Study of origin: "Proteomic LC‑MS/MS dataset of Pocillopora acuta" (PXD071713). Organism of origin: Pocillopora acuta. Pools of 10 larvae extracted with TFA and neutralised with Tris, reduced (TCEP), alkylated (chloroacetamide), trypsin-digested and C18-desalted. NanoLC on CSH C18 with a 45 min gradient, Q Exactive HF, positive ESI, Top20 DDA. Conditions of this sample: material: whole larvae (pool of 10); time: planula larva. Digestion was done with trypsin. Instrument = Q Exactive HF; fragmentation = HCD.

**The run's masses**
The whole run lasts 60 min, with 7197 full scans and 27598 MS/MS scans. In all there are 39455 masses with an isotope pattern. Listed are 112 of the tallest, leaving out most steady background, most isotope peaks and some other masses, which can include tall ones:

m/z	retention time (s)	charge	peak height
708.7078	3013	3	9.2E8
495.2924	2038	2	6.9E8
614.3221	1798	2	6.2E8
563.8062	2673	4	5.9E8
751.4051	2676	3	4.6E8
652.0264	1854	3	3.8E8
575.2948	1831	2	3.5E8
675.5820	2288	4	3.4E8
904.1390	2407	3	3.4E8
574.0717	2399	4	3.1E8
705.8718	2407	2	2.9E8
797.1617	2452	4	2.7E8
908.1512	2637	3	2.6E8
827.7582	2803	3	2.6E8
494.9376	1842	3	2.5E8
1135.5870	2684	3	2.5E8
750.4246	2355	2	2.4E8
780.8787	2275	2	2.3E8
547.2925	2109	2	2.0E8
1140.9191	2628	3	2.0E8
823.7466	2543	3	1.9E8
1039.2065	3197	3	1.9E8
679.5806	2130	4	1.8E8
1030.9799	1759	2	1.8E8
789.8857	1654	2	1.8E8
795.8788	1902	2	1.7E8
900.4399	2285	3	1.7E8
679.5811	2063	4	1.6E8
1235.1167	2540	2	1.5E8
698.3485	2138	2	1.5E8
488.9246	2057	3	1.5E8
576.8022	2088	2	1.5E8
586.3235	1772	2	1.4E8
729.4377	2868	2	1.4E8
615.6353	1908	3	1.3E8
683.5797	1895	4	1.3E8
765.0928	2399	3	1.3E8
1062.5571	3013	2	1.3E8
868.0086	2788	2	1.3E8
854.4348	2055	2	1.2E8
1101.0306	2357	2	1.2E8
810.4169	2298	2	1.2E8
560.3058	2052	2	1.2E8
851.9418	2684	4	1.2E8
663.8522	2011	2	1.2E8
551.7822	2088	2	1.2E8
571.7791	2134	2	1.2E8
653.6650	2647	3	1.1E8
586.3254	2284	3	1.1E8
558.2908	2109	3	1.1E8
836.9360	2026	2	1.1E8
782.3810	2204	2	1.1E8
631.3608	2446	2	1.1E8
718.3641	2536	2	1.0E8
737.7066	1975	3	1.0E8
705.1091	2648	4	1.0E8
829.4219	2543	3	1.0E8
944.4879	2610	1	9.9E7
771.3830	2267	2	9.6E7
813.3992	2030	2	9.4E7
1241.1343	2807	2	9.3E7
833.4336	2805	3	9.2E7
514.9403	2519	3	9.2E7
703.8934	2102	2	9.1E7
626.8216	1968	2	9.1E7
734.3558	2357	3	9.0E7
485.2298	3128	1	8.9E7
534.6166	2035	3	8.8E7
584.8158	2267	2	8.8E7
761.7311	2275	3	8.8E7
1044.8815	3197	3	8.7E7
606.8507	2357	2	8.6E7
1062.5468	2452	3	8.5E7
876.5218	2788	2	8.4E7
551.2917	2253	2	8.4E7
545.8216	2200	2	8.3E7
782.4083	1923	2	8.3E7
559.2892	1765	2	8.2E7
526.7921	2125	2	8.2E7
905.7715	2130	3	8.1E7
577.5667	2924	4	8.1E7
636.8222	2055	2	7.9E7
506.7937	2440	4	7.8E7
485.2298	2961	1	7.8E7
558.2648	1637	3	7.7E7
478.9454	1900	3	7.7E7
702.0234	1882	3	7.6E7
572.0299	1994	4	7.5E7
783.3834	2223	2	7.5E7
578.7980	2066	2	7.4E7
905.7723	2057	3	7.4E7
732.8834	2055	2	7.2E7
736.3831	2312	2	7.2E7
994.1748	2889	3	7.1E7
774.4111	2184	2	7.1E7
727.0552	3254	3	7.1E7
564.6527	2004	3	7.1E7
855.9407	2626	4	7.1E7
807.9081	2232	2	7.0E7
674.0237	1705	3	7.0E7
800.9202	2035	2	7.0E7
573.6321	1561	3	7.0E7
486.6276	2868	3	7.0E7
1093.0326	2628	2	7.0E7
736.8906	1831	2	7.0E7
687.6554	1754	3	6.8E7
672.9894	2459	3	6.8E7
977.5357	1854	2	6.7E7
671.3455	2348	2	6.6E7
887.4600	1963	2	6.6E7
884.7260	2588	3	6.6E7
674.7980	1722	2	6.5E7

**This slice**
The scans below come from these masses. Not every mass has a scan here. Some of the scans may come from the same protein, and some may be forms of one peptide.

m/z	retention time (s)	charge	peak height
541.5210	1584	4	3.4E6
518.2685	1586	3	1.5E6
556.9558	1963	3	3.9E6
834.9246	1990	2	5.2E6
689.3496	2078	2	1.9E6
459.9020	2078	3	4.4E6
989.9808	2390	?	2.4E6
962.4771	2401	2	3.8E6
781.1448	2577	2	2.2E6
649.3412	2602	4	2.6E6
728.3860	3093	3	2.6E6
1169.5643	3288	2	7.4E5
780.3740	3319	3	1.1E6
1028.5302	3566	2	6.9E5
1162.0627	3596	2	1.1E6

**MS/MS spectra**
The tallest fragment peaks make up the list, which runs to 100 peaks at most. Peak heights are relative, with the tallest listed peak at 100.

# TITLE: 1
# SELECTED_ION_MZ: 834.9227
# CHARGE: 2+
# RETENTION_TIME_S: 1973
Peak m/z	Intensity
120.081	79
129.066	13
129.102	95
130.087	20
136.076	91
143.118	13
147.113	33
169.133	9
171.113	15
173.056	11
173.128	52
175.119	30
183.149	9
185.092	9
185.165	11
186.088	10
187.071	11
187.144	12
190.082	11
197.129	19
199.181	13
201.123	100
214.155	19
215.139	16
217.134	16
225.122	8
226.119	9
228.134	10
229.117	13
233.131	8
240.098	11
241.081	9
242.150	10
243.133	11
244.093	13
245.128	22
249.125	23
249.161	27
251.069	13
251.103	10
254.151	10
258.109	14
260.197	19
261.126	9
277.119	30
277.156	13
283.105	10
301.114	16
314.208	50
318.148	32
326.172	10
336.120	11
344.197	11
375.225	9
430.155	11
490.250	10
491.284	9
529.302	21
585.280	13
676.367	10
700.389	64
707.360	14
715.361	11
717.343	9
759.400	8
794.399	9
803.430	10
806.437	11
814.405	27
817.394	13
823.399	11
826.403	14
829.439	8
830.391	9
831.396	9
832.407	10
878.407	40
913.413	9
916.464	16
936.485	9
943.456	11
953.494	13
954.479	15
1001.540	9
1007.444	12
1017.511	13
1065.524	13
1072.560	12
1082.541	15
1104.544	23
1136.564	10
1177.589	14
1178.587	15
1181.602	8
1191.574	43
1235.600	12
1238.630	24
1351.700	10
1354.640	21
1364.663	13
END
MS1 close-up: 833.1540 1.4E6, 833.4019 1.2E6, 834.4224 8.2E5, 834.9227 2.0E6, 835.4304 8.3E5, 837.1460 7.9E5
Top hit: GLM(ox)IGVEFVTDKESK
Match confidence: 0.90
Assignments:
129.102	y1-H2O+
120.081	Imm-F
147.113	y1+
318.148	b3+
1238.630	y11+
130.087	y1-NH3+
1082.541	y9+
171.113	b2+
1178.587	b11+
707.360	y6+
826.403	precursor-NH3++
143.118	a2+
1065.524	y9-NH3+
953.494	y8+
806.437	y7+
1351.700	y12+
676.367	y12++
254.151	b3-CH4SO+
936.485	y8-NH3+
491.284	y4+
1181.602	y10+

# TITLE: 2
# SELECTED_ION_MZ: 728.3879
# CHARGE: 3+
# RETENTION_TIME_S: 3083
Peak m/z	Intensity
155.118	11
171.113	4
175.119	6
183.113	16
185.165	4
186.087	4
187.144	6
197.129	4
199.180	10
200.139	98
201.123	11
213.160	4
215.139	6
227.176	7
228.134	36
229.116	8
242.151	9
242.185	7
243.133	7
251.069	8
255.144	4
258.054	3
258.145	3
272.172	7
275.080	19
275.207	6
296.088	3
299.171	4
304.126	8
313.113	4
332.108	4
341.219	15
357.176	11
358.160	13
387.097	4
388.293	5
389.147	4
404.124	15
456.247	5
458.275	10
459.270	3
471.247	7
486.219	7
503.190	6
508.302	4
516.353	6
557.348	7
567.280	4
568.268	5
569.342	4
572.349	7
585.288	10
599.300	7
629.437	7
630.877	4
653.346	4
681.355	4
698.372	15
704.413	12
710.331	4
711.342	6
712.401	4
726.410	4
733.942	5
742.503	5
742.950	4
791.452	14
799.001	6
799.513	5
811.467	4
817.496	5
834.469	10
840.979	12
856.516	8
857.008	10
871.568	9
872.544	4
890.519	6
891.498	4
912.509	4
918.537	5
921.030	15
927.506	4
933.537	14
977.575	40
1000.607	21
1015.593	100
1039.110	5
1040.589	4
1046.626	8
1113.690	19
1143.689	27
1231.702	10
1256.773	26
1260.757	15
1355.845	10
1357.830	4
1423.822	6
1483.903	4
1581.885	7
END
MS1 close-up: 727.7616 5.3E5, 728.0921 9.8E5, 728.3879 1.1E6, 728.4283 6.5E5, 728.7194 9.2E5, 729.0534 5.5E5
Top hit: NC(cam)EVVGTYFLEELLQLKK
Match confidence: 0.99
Assignments:
1000.607	y8+
275.080	b2+
1113.690	y9+
404.124	b3+
1260.757	y10+
791.452	y13++
840.979	y14++
871.568	y7+
629.437	y5+
557.348	y9++
1581.885	y13+
890.519	y15++
503.190	b4+
1423.822	y11+
516.353	y4+
275.207	y2+
388.293	y3+
630.877	y10++
712.401	y11++
387.097	b3-NH3+
258.054	b2-NH3+

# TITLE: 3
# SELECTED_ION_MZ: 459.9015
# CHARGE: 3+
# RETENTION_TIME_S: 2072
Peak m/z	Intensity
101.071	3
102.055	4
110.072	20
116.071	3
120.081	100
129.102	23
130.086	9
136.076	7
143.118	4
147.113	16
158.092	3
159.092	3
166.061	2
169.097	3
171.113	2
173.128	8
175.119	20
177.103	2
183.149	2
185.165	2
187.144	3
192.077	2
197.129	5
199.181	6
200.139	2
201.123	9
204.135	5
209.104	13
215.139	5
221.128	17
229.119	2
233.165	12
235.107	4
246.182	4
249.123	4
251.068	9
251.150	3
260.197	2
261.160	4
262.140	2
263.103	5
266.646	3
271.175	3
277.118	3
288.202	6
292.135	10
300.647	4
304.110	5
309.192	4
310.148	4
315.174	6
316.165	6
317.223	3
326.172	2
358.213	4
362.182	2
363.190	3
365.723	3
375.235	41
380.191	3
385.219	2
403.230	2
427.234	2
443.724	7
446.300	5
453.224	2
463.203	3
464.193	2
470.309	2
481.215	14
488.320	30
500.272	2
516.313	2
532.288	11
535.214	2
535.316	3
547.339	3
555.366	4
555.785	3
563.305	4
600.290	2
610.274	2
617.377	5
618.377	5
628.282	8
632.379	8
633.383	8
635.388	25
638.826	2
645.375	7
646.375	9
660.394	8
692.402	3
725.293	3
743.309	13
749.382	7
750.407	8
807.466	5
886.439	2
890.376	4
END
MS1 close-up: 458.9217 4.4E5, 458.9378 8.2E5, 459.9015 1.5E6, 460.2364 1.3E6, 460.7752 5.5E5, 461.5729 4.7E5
Top hit: AHTGNFDFLSLR
Match confidence: 0.99
Assignments:
120.081	Imm-F
375.235	y3+
488.320	y4+
635.388	y5+
175.119	y1+
110.072	Imm-H
481.215	b5+
743.309	b7+
209.104	b2+
233.165	int FL-CO
292.135	b3-H2O+
201.123	int LS
173.128	int LS-CO
628.282	b6+
750.407	y6+
288.202	y2+
617.377	y5-H2O+
263.103	int FD
261.160	int FL
310.148	b3+
309.192	y5-H2O++
890.376	b8+
235.107	int FD-CO
358.213	y3-NH3+
463.203	b5-H2O+
158.092	y1-NH3+
271.175	y2-NH3+
725.293	b7-H2O+
600.290	a6+
470.309	y4-H2O+
610.274	b6-H2O+
464.193	b5-NH3+

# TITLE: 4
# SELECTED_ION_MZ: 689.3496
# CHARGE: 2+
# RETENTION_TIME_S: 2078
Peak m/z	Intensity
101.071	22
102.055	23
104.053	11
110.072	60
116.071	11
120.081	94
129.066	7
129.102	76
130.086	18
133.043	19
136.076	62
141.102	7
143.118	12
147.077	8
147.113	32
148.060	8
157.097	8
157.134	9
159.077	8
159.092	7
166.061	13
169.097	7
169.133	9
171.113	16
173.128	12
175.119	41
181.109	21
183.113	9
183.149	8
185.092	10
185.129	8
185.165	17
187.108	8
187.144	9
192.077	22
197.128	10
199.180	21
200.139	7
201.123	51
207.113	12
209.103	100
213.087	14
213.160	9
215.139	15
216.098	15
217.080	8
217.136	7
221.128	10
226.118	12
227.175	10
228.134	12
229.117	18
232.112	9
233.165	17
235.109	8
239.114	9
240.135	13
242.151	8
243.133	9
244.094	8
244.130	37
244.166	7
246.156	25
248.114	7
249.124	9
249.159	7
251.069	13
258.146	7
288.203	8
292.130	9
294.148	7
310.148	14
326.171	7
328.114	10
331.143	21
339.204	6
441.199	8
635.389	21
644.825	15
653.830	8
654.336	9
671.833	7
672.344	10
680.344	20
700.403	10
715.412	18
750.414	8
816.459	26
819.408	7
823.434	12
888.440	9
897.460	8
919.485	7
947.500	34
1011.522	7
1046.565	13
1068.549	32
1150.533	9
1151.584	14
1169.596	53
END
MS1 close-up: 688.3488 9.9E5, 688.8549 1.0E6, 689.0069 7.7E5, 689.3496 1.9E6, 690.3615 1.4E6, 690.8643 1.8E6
Same neutral mass as scan 3, in a different charge state and at about the same time. The peaks in common include scan 3's b2+, b3+, y1+, y2+, y5+ and y6+.
Top hit: AHTGNFDFLSLR
Match confidence: 0.99
Assignments:
209.103	b2+
120.081	Imm-F
110.072	Imm-H
1169.596	y10+
175.119	y1+
1068.549	y9+
181.109	a2+
635.389	y5+
680.344	precursor-H2O++
644.825	y11-H2O++
310.148	b3+
1151.584	y10-H2O+
654.336	y11++ isotope
288.203	y2+
653.830	y11++
750.414	y6+
1011.522	y8+

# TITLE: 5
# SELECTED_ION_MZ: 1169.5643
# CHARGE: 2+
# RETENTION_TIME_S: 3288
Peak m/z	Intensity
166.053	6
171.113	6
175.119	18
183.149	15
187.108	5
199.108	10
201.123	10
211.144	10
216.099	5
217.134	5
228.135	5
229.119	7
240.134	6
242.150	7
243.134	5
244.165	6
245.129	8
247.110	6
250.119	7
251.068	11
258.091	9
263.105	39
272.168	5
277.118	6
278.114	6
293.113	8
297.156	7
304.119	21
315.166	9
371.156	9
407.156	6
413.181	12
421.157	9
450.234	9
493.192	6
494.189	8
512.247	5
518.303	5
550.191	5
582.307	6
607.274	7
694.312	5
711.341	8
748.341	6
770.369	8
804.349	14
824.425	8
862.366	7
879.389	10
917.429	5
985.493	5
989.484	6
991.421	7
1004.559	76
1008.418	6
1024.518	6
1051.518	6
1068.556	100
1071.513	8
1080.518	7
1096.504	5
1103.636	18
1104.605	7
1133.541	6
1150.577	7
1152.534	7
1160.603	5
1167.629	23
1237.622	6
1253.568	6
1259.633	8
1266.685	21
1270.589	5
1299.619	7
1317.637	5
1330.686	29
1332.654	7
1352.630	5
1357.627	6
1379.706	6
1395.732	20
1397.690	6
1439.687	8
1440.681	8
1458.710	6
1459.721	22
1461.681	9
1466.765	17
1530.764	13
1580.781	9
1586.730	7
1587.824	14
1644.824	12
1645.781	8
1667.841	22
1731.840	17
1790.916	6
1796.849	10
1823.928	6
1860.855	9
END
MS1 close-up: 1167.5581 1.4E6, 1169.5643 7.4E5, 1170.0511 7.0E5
Top hit: LSNYESNAEYVPFLEM(ox)LFR
Match confidence: 0.90
Assignments:
1068.556	y8+
1004.559	y8-CH4SO+
1330.686	y10+
1167.629	y9+
1667.841	y14-CH4SO+
1459.721	y11+
1266.685	y10-CH4SO+
1395.732	y11-CH4SO+
175.119	y1+
1731.840	y14+
1466.765	y12-CH4SO+
1530.764	y12+
1644.824	y13+
879.389	b8+
201.123	b2+
1860.855	y15+
315.166	b3+
494.189	int SNYE
711.341	y5+
824.425	y6+
862.366	b8-NH3+
607.274	b5+
1150.577	y9-NH3+
297.156	b3-H2O+
582.307	y4+
1051.518	y8-NH3+
1008.418	b9+
407.156	int NYE
694.312	b6+

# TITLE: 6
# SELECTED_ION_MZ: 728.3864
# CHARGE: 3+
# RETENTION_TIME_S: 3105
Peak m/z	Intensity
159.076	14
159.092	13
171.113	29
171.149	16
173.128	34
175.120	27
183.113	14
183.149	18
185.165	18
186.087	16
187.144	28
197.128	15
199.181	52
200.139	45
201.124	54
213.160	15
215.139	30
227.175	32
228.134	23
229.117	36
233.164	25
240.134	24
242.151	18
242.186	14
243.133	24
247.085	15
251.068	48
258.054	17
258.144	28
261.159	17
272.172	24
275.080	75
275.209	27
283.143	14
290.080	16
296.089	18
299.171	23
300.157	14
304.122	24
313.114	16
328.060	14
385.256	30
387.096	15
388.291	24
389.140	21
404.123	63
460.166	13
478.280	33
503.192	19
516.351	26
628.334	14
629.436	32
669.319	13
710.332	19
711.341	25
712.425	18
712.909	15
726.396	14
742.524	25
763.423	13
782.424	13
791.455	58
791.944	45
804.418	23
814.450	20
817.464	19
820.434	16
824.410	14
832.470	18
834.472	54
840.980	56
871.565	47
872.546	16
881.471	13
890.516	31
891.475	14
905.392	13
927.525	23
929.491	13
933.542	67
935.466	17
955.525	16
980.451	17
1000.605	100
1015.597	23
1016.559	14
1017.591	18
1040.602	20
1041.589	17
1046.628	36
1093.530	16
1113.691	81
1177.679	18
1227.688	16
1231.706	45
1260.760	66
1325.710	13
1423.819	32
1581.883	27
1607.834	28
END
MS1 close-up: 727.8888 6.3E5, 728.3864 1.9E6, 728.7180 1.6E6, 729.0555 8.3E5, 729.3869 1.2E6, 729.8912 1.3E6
Same precursor as scan 2 and at about the same time. The peaks in common include scan 2's y8+, y9+, y10+, y11+, y13+, y13++, y14++ and y15++.
Top hit: NC(cam)EVVGTYFLEELLQLKK
Match confidence: 0.99
Assignments:
1000.605	y8+
1113.691	y9+
275.080	b2+
1260.760	y10+
404.123	b3+
791.455	y13++
840.980	y14++
871.565	y7+
1423.819	y11+
629.436	y5+
890.516	y15++
258.144	int VGT
1581.883	y13+
275.209	y2+
516.351	y4+
742.524	y6+
388.291	y3+
240.134	int VGT-H2O
503.192	b4+
832.470	y14-NH3++
258.054	b2-NH3+
247.085	a2+
387.096	b3-NH3+
905.392	b8-H2O+

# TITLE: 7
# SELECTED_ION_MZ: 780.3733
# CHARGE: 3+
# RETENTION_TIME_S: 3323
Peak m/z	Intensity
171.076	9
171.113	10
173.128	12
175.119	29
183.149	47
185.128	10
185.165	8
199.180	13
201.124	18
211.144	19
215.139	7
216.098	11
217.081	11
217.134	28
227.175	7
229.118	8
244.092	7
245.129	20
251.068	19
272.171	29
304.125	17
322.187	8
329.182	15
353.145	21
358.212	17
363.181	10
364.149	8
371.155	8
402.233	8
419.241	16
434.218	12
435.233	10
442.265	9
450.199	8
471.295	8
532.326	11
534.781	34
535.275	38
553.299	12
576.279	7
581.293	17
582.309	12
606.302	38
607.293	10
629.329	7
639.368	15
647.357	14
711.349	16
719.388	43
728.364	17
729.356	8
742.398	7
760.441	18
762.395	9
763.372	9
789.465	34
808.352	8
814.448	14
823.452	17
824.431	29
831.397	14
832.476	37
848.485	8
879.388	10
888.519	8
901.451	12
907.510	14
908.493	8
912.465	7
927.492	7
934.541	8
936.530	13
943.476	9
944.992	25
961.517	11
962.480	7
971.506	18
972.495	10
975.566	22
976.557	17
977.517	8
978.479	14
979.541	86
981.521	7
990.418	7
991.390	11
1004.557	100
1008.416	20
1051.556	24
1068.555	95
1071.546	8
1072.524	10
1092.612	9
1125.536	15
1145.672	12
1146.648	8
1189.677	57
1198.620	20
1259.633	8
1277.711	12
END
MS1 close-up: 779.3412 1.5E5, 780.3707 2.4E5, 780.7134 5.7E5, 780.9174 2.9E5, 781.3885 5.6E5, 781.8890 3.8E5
Top hit: LSNYESNAEYVPFLEM(ox)LFR with an M+1 precursor
Match confidence: 0.99
Assignments:
1004.557	y8-CH4SO+
1068.555	y8+
534.781	y8++
824.431	y6+
175.119	y1+
1008.416	b9+
760.441	y6-CH4SO+
201.124	b2+
971.506	y7+
711.349	y5+
907.510	y7-CH4SO+
582.309	y4+
173.128	a2+
991.390	b9-NH3+
879.388	b8+
322.187	y2+
808.352	b7+
990.418	b9-H2O+

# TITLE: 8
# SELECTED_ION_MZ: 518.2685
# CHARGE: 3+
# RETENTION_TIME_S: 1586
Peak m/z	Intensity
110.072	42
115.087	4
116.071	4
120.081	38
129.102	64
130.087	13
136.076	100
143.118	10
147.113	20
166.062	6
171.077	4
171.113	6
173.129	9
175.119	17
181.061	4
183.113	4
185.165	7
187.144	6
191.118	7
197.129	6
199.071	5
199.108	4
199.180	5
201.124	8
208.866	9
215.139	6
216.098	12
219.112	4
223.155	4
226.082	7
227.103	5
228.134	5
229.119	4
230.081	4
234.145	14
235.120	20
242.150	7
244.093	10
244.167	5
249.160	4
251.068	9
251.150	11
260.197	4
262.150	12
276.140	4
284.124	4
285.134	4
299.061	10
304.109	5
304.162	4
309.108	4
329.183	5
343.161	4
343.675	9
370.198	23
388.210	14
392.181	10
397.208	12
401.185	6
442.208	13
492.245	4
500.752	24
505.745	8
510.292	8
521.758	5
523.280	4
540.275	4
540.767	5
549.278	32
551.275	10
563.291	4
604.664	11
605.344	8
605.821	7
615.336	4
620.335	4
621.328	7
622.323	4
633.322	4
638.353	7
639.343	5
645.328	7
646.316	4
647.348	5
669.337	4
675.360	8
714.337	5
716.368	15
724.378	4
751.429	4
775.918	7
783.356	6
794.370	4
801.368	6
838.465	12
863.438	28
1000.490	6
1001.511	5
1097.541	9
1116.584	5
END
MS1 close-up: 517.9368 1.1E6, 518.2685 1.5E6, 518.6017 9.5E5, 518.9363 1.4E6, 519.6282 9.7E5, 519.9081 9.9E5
Top hit: NEVIPHFAQNVER
Match confidence: 0.98
Assignments:
110.072	Imm-H
120.081	Imm-F
549.278	y9++
863.438	y7+
500.752	y8++
175.119	y1+
716.368	y6+
216.098	a2+
244.093	b2+
1097.541	y9+
645.328	y5+
605.821	y10++
226.082	b2-H2O+
1000.490	y8+
540.767	y9-NH3++
540.275	y9-H2O++
343.161	b3+
304.162	y2+
Further peaks fit a co-eluting peptide: HLHYYSIQLYSK [z=3] - y1+ 147.113, y2+ 234.145, b2+ 251.150, b3+ 388.210, y3+ 397.208, y4+ 510.292, b4+ 551.275, y5+ 638.353, b5+ 714.337, b6+ 801.368, y7+ 838.465

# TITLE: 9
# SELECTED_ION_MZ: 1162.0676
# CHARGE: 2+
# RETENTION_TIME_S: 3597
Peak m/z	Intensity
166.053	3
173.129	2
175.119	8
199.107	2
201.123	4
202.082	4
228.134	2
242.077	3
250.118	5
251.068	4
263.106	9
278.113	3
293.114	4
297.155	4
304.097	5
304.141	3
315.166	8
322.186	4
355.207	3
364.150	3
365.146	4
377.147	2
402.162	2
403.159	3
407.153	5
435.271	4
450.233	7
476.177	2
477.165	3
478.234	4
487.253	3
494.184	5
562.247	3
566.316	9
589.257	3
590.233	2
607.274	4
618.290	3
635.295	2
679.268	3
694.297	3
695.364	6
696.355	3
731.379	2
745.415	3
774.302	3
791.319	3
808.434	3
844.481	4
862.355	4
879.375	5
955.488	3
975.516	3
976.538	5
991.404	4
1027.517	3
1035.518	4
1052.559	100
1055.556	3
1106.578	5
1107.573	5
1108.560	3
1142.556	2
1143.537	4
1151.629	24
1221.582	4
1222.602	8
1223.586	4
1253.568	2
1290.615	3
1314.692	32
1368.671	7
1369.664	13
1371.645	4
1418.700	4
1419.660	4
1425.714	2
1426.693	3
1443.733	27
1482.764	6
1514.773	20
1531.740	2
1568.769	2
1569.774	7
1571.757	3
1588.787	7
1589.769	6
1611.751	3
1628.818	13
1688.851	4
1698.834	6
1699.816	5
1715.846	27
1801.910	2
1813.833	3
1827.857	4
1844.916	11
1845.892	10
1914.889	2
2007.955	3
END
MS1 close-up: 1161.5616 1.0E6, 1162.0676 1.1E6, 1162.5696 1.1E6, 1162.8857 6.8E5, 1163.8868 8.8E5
Top hit: LSNYESNAEYVPFLEMLFR with an M+1 precursor
Match confidence: 0.99
Assignments:
1052.559	y8+
1314.692	y10+
1443.733	y11+
1715.846	y14+
1151.629	y9+
1514.773	y12+
1628.818	y13+
566.316	y4+
315.166	b3+
175.119	y1+
450.233	a4+
695.364	y5+
1698.834	y14-NH3+
407.153	int NYE
250.118	int NY-CO
879.375	b8+
293.114	int YE
478.234	b4+
297.155	b3-H2O+
862.355	b8-NH3+
202.082	int SN
365.146	int SNY
322.186	y2+
435.271	y3+
991.404	b9-NH3+
201.123	b2+
1827.857	y15-NH3+
607.274	b5+
278.113	int NY
808.434	y6+
791.319	b7-NH3+
589.257	b5-H2O+
2007.955	y16+
694.297	b6+
1426.693	y11-NH3+
364.150	int AEY
487.253	int PFLE
731.379	int PFLEML
402.162	int ESNA
1425.714	y11-H2O+
173.129	a2+

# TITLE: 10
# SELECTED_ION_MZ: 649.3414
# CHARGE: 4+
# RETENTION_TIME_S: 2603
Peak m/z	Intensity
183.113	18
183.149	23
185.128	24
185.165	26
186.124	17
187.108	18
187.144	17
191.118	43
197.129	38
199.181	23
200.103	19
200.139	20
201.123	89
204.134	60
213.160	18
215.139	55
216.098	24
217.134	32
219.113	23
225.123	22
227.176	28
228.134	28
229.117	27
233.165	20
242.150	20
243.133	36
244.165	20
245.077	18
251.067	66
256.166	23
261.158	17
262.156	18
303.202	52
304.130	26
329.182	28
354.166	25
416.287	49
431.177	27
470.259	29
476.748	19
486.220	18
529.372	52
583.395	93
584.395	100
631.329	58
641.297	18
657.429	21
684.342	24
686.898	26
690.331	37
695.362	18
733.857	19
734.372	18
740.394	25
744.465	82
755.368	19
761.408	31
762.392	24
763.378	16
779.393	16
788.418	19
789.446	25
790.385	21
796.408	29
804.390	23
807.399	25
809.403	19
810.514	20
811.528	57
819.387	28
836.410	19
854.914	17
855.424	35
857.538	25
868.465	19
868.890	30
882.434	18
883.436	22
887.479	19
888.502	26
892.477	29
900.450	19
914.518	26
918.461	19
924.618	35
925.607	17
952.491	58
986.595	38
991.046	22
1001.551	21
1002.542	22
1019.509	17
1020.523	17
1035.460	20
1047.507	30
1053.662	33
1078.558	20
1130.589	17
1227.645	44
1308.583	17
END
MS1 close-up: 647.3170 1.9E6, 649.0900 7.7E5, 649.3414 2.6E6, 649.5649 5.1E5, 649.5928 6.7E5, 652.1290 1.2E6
Top hit: SIDDMKPSTKEEFVELSQLLVGK with an M+1 precursor
Match confidence: 0.90
Assignments:
201.123	b2+
744.465	y7+
204.134	y2+
303.202	y3+
529.372	y5+
416.287	y4+
986.595	y9+
329.182	int LSQ
431.177	b4+
857.538	y8+
804.390	b14++
657.429	y6+
187.108	y2-NH3+
183.113	b2-H2O+
186.124	y2-H2O+
1130.589	y20-H2O++

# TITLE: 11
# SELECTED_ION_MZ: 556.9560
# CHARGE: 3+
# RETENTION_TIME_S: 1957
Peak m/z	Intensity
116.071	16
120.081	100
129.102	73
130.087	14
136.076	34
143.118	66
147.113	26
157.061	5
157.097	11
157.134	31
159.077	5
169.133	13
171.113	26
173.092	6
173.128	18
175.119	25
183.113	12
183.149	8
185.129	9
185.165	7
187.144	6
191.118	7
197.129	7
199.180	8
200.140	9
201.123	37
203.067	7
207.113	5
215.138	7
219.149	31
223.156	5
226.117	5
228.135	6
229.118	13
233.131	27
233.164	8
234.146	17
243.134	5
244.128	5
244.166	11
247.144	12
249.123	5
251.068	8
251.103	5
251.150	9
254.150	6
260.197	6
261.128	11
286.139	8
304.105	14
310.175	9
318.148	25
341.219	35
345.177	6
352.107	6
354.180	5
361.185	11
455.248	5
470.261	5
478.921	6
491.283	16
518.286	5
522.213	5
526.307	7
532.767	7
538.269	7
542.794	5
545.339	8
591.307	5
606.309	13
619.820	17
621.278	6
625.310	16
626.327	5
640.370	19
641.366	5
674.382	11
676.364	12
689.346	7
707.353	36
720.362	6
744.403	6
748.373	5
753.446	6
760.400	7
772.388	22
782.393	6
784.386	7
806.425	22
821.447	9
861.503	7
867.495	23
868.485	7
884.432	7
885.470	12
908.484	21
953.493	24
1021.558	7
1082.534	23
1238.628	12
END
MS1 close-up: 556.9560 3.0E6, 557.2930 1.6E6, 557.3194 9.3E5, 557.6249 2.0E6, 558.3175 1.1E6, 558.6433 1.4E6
The same neutral mass as scan 1, at another charge and at about the same time. Shared peaks include that scan's y1+, y4+, y6+, y7+, y8+, y9+, y11+ and y12++.
Top hit: GLM(ox)IGVEFVTDKESK
Match confidence: 0.99
Assignments:
120.081	Imm-F
129.102	y1-H2O+
143.118	a2+
707.353	y6+
171.113	b2+
147.113	y1+
318.148	b3+
953.493	y8+
1082.534	y9+
806.425	y7+
619.820	y11++
234.146	y2+
491.283	y4+
130.087	y1-NH3+
606.309	y5+
676.364	y12++
1238.628	y11+
286.139	int GVE
532.767	y9-H2O++
689.346	y6-H2O+
345.177	y3-H2O+
254.150	b3-CH4SO+
173.092	y3-H2O++
591.307	y10++
354.180	y6++

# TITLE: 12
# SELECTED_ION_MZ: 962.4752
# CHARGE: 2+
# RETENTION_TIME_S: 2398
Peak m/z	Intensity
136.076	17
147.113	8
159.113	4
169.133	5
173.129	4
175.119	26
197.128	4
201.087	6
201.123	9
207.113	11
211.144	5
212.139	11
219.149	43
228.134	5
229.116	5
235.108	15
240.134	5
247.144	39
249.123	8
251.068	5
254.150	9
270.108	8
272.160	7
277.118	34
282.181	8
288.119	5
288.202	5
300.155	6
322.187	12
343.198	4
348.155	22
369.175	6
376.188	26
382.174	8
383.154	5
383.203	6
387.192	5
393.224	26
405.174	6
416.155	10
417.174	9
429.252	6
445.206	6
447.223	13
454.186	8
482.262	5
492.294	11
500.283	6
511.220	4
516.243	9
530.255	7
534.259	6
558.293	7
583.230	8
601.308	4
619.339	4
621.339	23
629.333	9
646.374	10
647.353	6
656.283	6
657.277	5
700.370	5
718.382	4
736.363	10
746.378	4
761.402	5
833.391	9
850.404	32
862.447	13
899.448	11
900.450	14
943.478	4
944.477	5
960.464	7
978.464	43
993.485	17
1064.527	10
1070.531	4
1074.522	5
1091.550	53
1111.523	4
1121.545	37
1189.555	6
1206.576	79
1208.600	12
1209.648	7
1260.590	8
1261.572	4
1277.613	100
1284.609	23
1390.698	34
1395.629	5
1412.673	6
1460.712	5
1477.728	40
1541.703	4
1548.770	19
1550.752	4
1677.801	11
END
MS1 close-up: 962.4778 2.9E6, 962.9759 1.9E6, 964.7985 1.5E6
Top hit: VFEASLADLQNDEVAFR
Match confidence: 0.99
Assignments:
1277.613	y11+
1206.576	y10+
1091.550	y9+
219.149	a2+
978.464	y8+
1477.728	y13+
247.144	b2+
277.118	int FE
1390.698	y12+
850.404	y7+
376.188	b3+
393.224	y3+
175.119	y1+
621.339	y5+
348.155	int FEA
1548.770	y14+
447.223	b4+
322.187	y2+
492.294	y4+
1677.801	y15+
736.363	y6+
201.123	int SL
516.243	b5-H2O+
254.150	int ASL-H2O
629.333	b6-H2O+
249.123	int FE-CO
270.108	int EAS-H2O
1260.590	y11-NH3+
960.464	y8-H2O+
272.160	int ASL
534.259	b5+
1189.555	y10-NH3+
201.087	int EA
300.155	int LAD
700.370	b7-H2O+
1460.712	y13-NH3+
288.119	int EAS
229.116	int DL
1074.522	y9-NH3+
173.129	int SL-CO
343.198	int ASLA
718.382	b7+

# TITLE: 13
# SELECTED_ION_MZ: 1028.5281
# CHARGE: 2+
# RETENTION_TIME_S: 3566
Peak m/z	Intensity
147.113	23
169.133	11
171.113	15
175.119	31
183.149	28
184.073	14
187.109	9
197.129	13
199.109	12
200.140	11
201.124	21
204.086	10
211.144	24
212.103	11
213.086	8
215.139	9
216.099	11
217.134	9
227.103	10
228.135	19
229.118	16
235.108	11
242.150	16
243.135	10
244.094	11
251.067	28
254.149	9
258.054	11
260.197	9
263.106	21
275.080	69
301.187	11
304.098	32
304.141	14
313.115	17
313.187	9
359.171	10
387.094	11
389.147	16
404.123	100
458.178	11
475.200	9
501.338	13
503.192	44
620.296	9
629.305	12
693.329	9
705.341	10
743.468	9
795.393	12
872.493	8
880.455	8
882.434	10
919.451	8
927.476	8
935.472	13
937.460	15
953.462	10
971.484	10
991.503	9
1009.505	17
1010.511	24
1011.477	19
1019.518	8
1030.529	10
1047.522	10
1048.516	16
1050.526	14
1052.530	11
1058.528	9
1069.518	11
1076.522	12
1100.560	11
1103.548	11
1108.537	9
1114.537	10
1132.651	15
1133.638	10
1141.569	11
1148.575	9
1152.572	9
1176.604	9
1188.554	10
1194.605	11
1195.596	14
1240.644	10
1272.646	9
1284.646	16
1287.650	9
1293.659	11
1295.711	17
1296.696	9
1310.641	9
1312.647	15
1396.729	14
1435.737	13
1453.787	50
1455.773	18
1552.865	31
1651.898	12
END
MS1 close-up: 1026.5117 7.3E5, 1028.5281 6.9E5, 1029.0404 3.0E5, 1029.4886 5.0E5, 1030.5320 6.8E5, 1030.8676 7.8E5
Top hit: NC(cam)EVVGTYFLEELLQLK with an M+1 precursor
Match confidence: 0.99
Assignments:
404.123	b3+
275.080	b2+
1453.787	y12+
503.192	b4+
1552.865	y13+
147.113	y1+
1295.711	y10+
389.147	int C(cam)EV
1132.651	y9+
501.338	y4+
1651.898	y14+
387.094	b3-NH3+
258.054	b2-NH3+
260.197	y2+
743.468	y6+
1019.518	precursor-NH3++
872.493	y7+

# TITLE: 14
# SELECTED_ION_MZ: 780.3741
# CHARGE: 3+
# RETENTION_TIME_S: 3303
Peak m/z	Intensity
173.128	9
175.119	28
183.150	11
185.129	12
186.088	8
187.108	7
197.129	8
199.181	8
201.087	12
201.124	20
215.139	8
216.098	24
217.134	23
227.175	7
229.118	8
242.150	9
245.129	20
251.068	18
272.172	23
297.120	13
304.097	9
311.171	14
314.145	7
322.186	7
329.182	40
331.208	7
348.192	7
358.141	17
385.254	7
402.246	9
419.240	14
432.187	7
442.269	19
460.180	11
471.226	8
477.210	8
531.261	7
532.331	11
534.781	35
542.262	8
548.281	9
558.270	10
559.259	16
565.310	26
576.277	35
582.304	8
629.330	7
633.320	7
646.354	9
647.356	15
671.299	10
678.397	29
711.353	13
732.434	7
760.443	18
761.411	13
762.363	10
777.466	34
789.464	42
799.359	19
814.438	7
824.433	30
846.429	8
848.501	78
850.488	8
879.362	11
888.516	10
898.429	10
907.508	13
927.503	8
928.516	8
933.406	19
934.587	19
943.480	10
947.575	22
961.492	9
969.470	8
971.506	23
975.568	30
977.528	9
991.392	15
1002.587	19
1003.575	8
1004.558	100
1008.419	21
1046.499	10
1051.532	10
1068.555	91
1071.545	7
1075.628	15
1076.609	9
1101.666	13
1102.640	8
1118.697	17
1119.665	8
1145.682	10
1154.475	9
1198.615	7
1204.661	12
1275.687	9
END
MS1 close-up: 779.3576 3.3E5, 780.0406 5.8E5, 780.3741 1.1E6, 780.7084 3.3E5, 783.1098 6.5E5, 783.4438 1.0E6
Top hit: LSNYESNAEYVPFLEM(ox)LFR with an M+1 precursor
Match confidence: 0.98
Assignments:
1004.558	y8-CH4SO+
1068.555	y8+
534.781	y8++
824.433	y6+
175.119	y1+
971.506	y7+
1008.419	b9+
201.124	b2+
647.356	y5-CH4SO+
991.392	b9-NH3+
907.508	y7-CH4SO+
711.353	y5+
1051.532	y8-NH3+
1154.475	b10-NH3+
173.128	a2+
582.304	y4+
322.186	y2+

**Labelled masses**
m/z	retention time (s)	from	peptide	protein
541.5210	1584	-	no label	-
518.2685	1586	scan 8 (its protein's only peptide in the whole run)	NEVIPHFAQNVER	ILEI/PANDER domain-containing protein (A0AAU9XUE5) (rests on one peptide)
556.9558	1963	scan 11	GLM(ox)IGVEFVTDKESK	Alanine--glyoxylate aminotransferase 2, mitochondrial (A0AAU9X5I7)
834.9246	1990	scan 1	GLM(ox)IGVEFVTDKESK	Alanine--glyoxylate aminotransferase 2, mitochondrial (A0AAU9X5I7)
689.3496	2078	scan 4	AHTGNFDFLSLR	Alanine--glyoxylate aminotransferase 2, mitochondrial (A0AAU9X5I7)
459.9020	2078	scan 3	AHTGNFDFLSLR	Alanine--glyoxylate aminotransferase 2, mitochondrial (A0AAU9X5I7)
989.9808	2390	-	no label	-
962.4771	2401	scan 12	VFEASLADLQNDEVAFR	Small ribosomal subunit protein eS1 (A0A3M6TFZ6)
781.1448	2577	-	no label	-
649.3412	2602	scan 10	SIDDMKPSTKEEFVELSQLLVGK with an M+1 precursor	Eukaryotic translation initiation factor 3 30 kDa subunit (A0AAU9VLP7)
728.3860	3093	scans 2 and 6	NC(cam)EVVGTYFLEELLQLKK	Alanine--glyoxylate aminotransferase 2, mitochondrial (A0AAU9X5I7)
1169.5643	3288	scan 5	LSNYESNAEYVPFLEM(ox)LFR	Eukaryotic translation initiation factor 3 30 kDa subunit (A0AAU9VLP7)
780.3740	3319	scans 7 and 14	LSNYESNAEYVPFLEM(ox)LFR with an M+1 precursor	Eukaryotic translation initiation factor 3 30 kDa subunit (A0AAU9VLP7)
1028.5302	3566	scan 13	NC(cam)EVVGTYFLEELLQLK with an M+1 precursor	Alanine--glyoxylate aminotransferase 2, mitochondrial (A0AAU9X5I7)
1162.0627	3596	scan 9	LSNYESNAEYVPFLEMLFR with an M+1 precursor	Eukaryotic translation initiation factor 3 30 kDa subunit (A0AAU9VLP7)

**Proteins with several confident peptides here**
- Scans 1, 2, 3, 4, 6, 11 and 13: 4 peptides of Alanine--glyoxylate aminotransferase 2, mitochondrial (PMEA_00018167, A0AAU9X5I7, Pocillopora meandrina). These scans cover residues 182-193, 404-421 and 434-448 of its 511 residues.
- Scans 5, 7, 9, 10 and 14: 2 peptides of Eukaryotic translation initiation factor 3 30 kDa subunit (PMEA_00010078, A0AAU9VLP7, Pocillopora meandrina). These scans cover residues 132-173 of its 245 residues.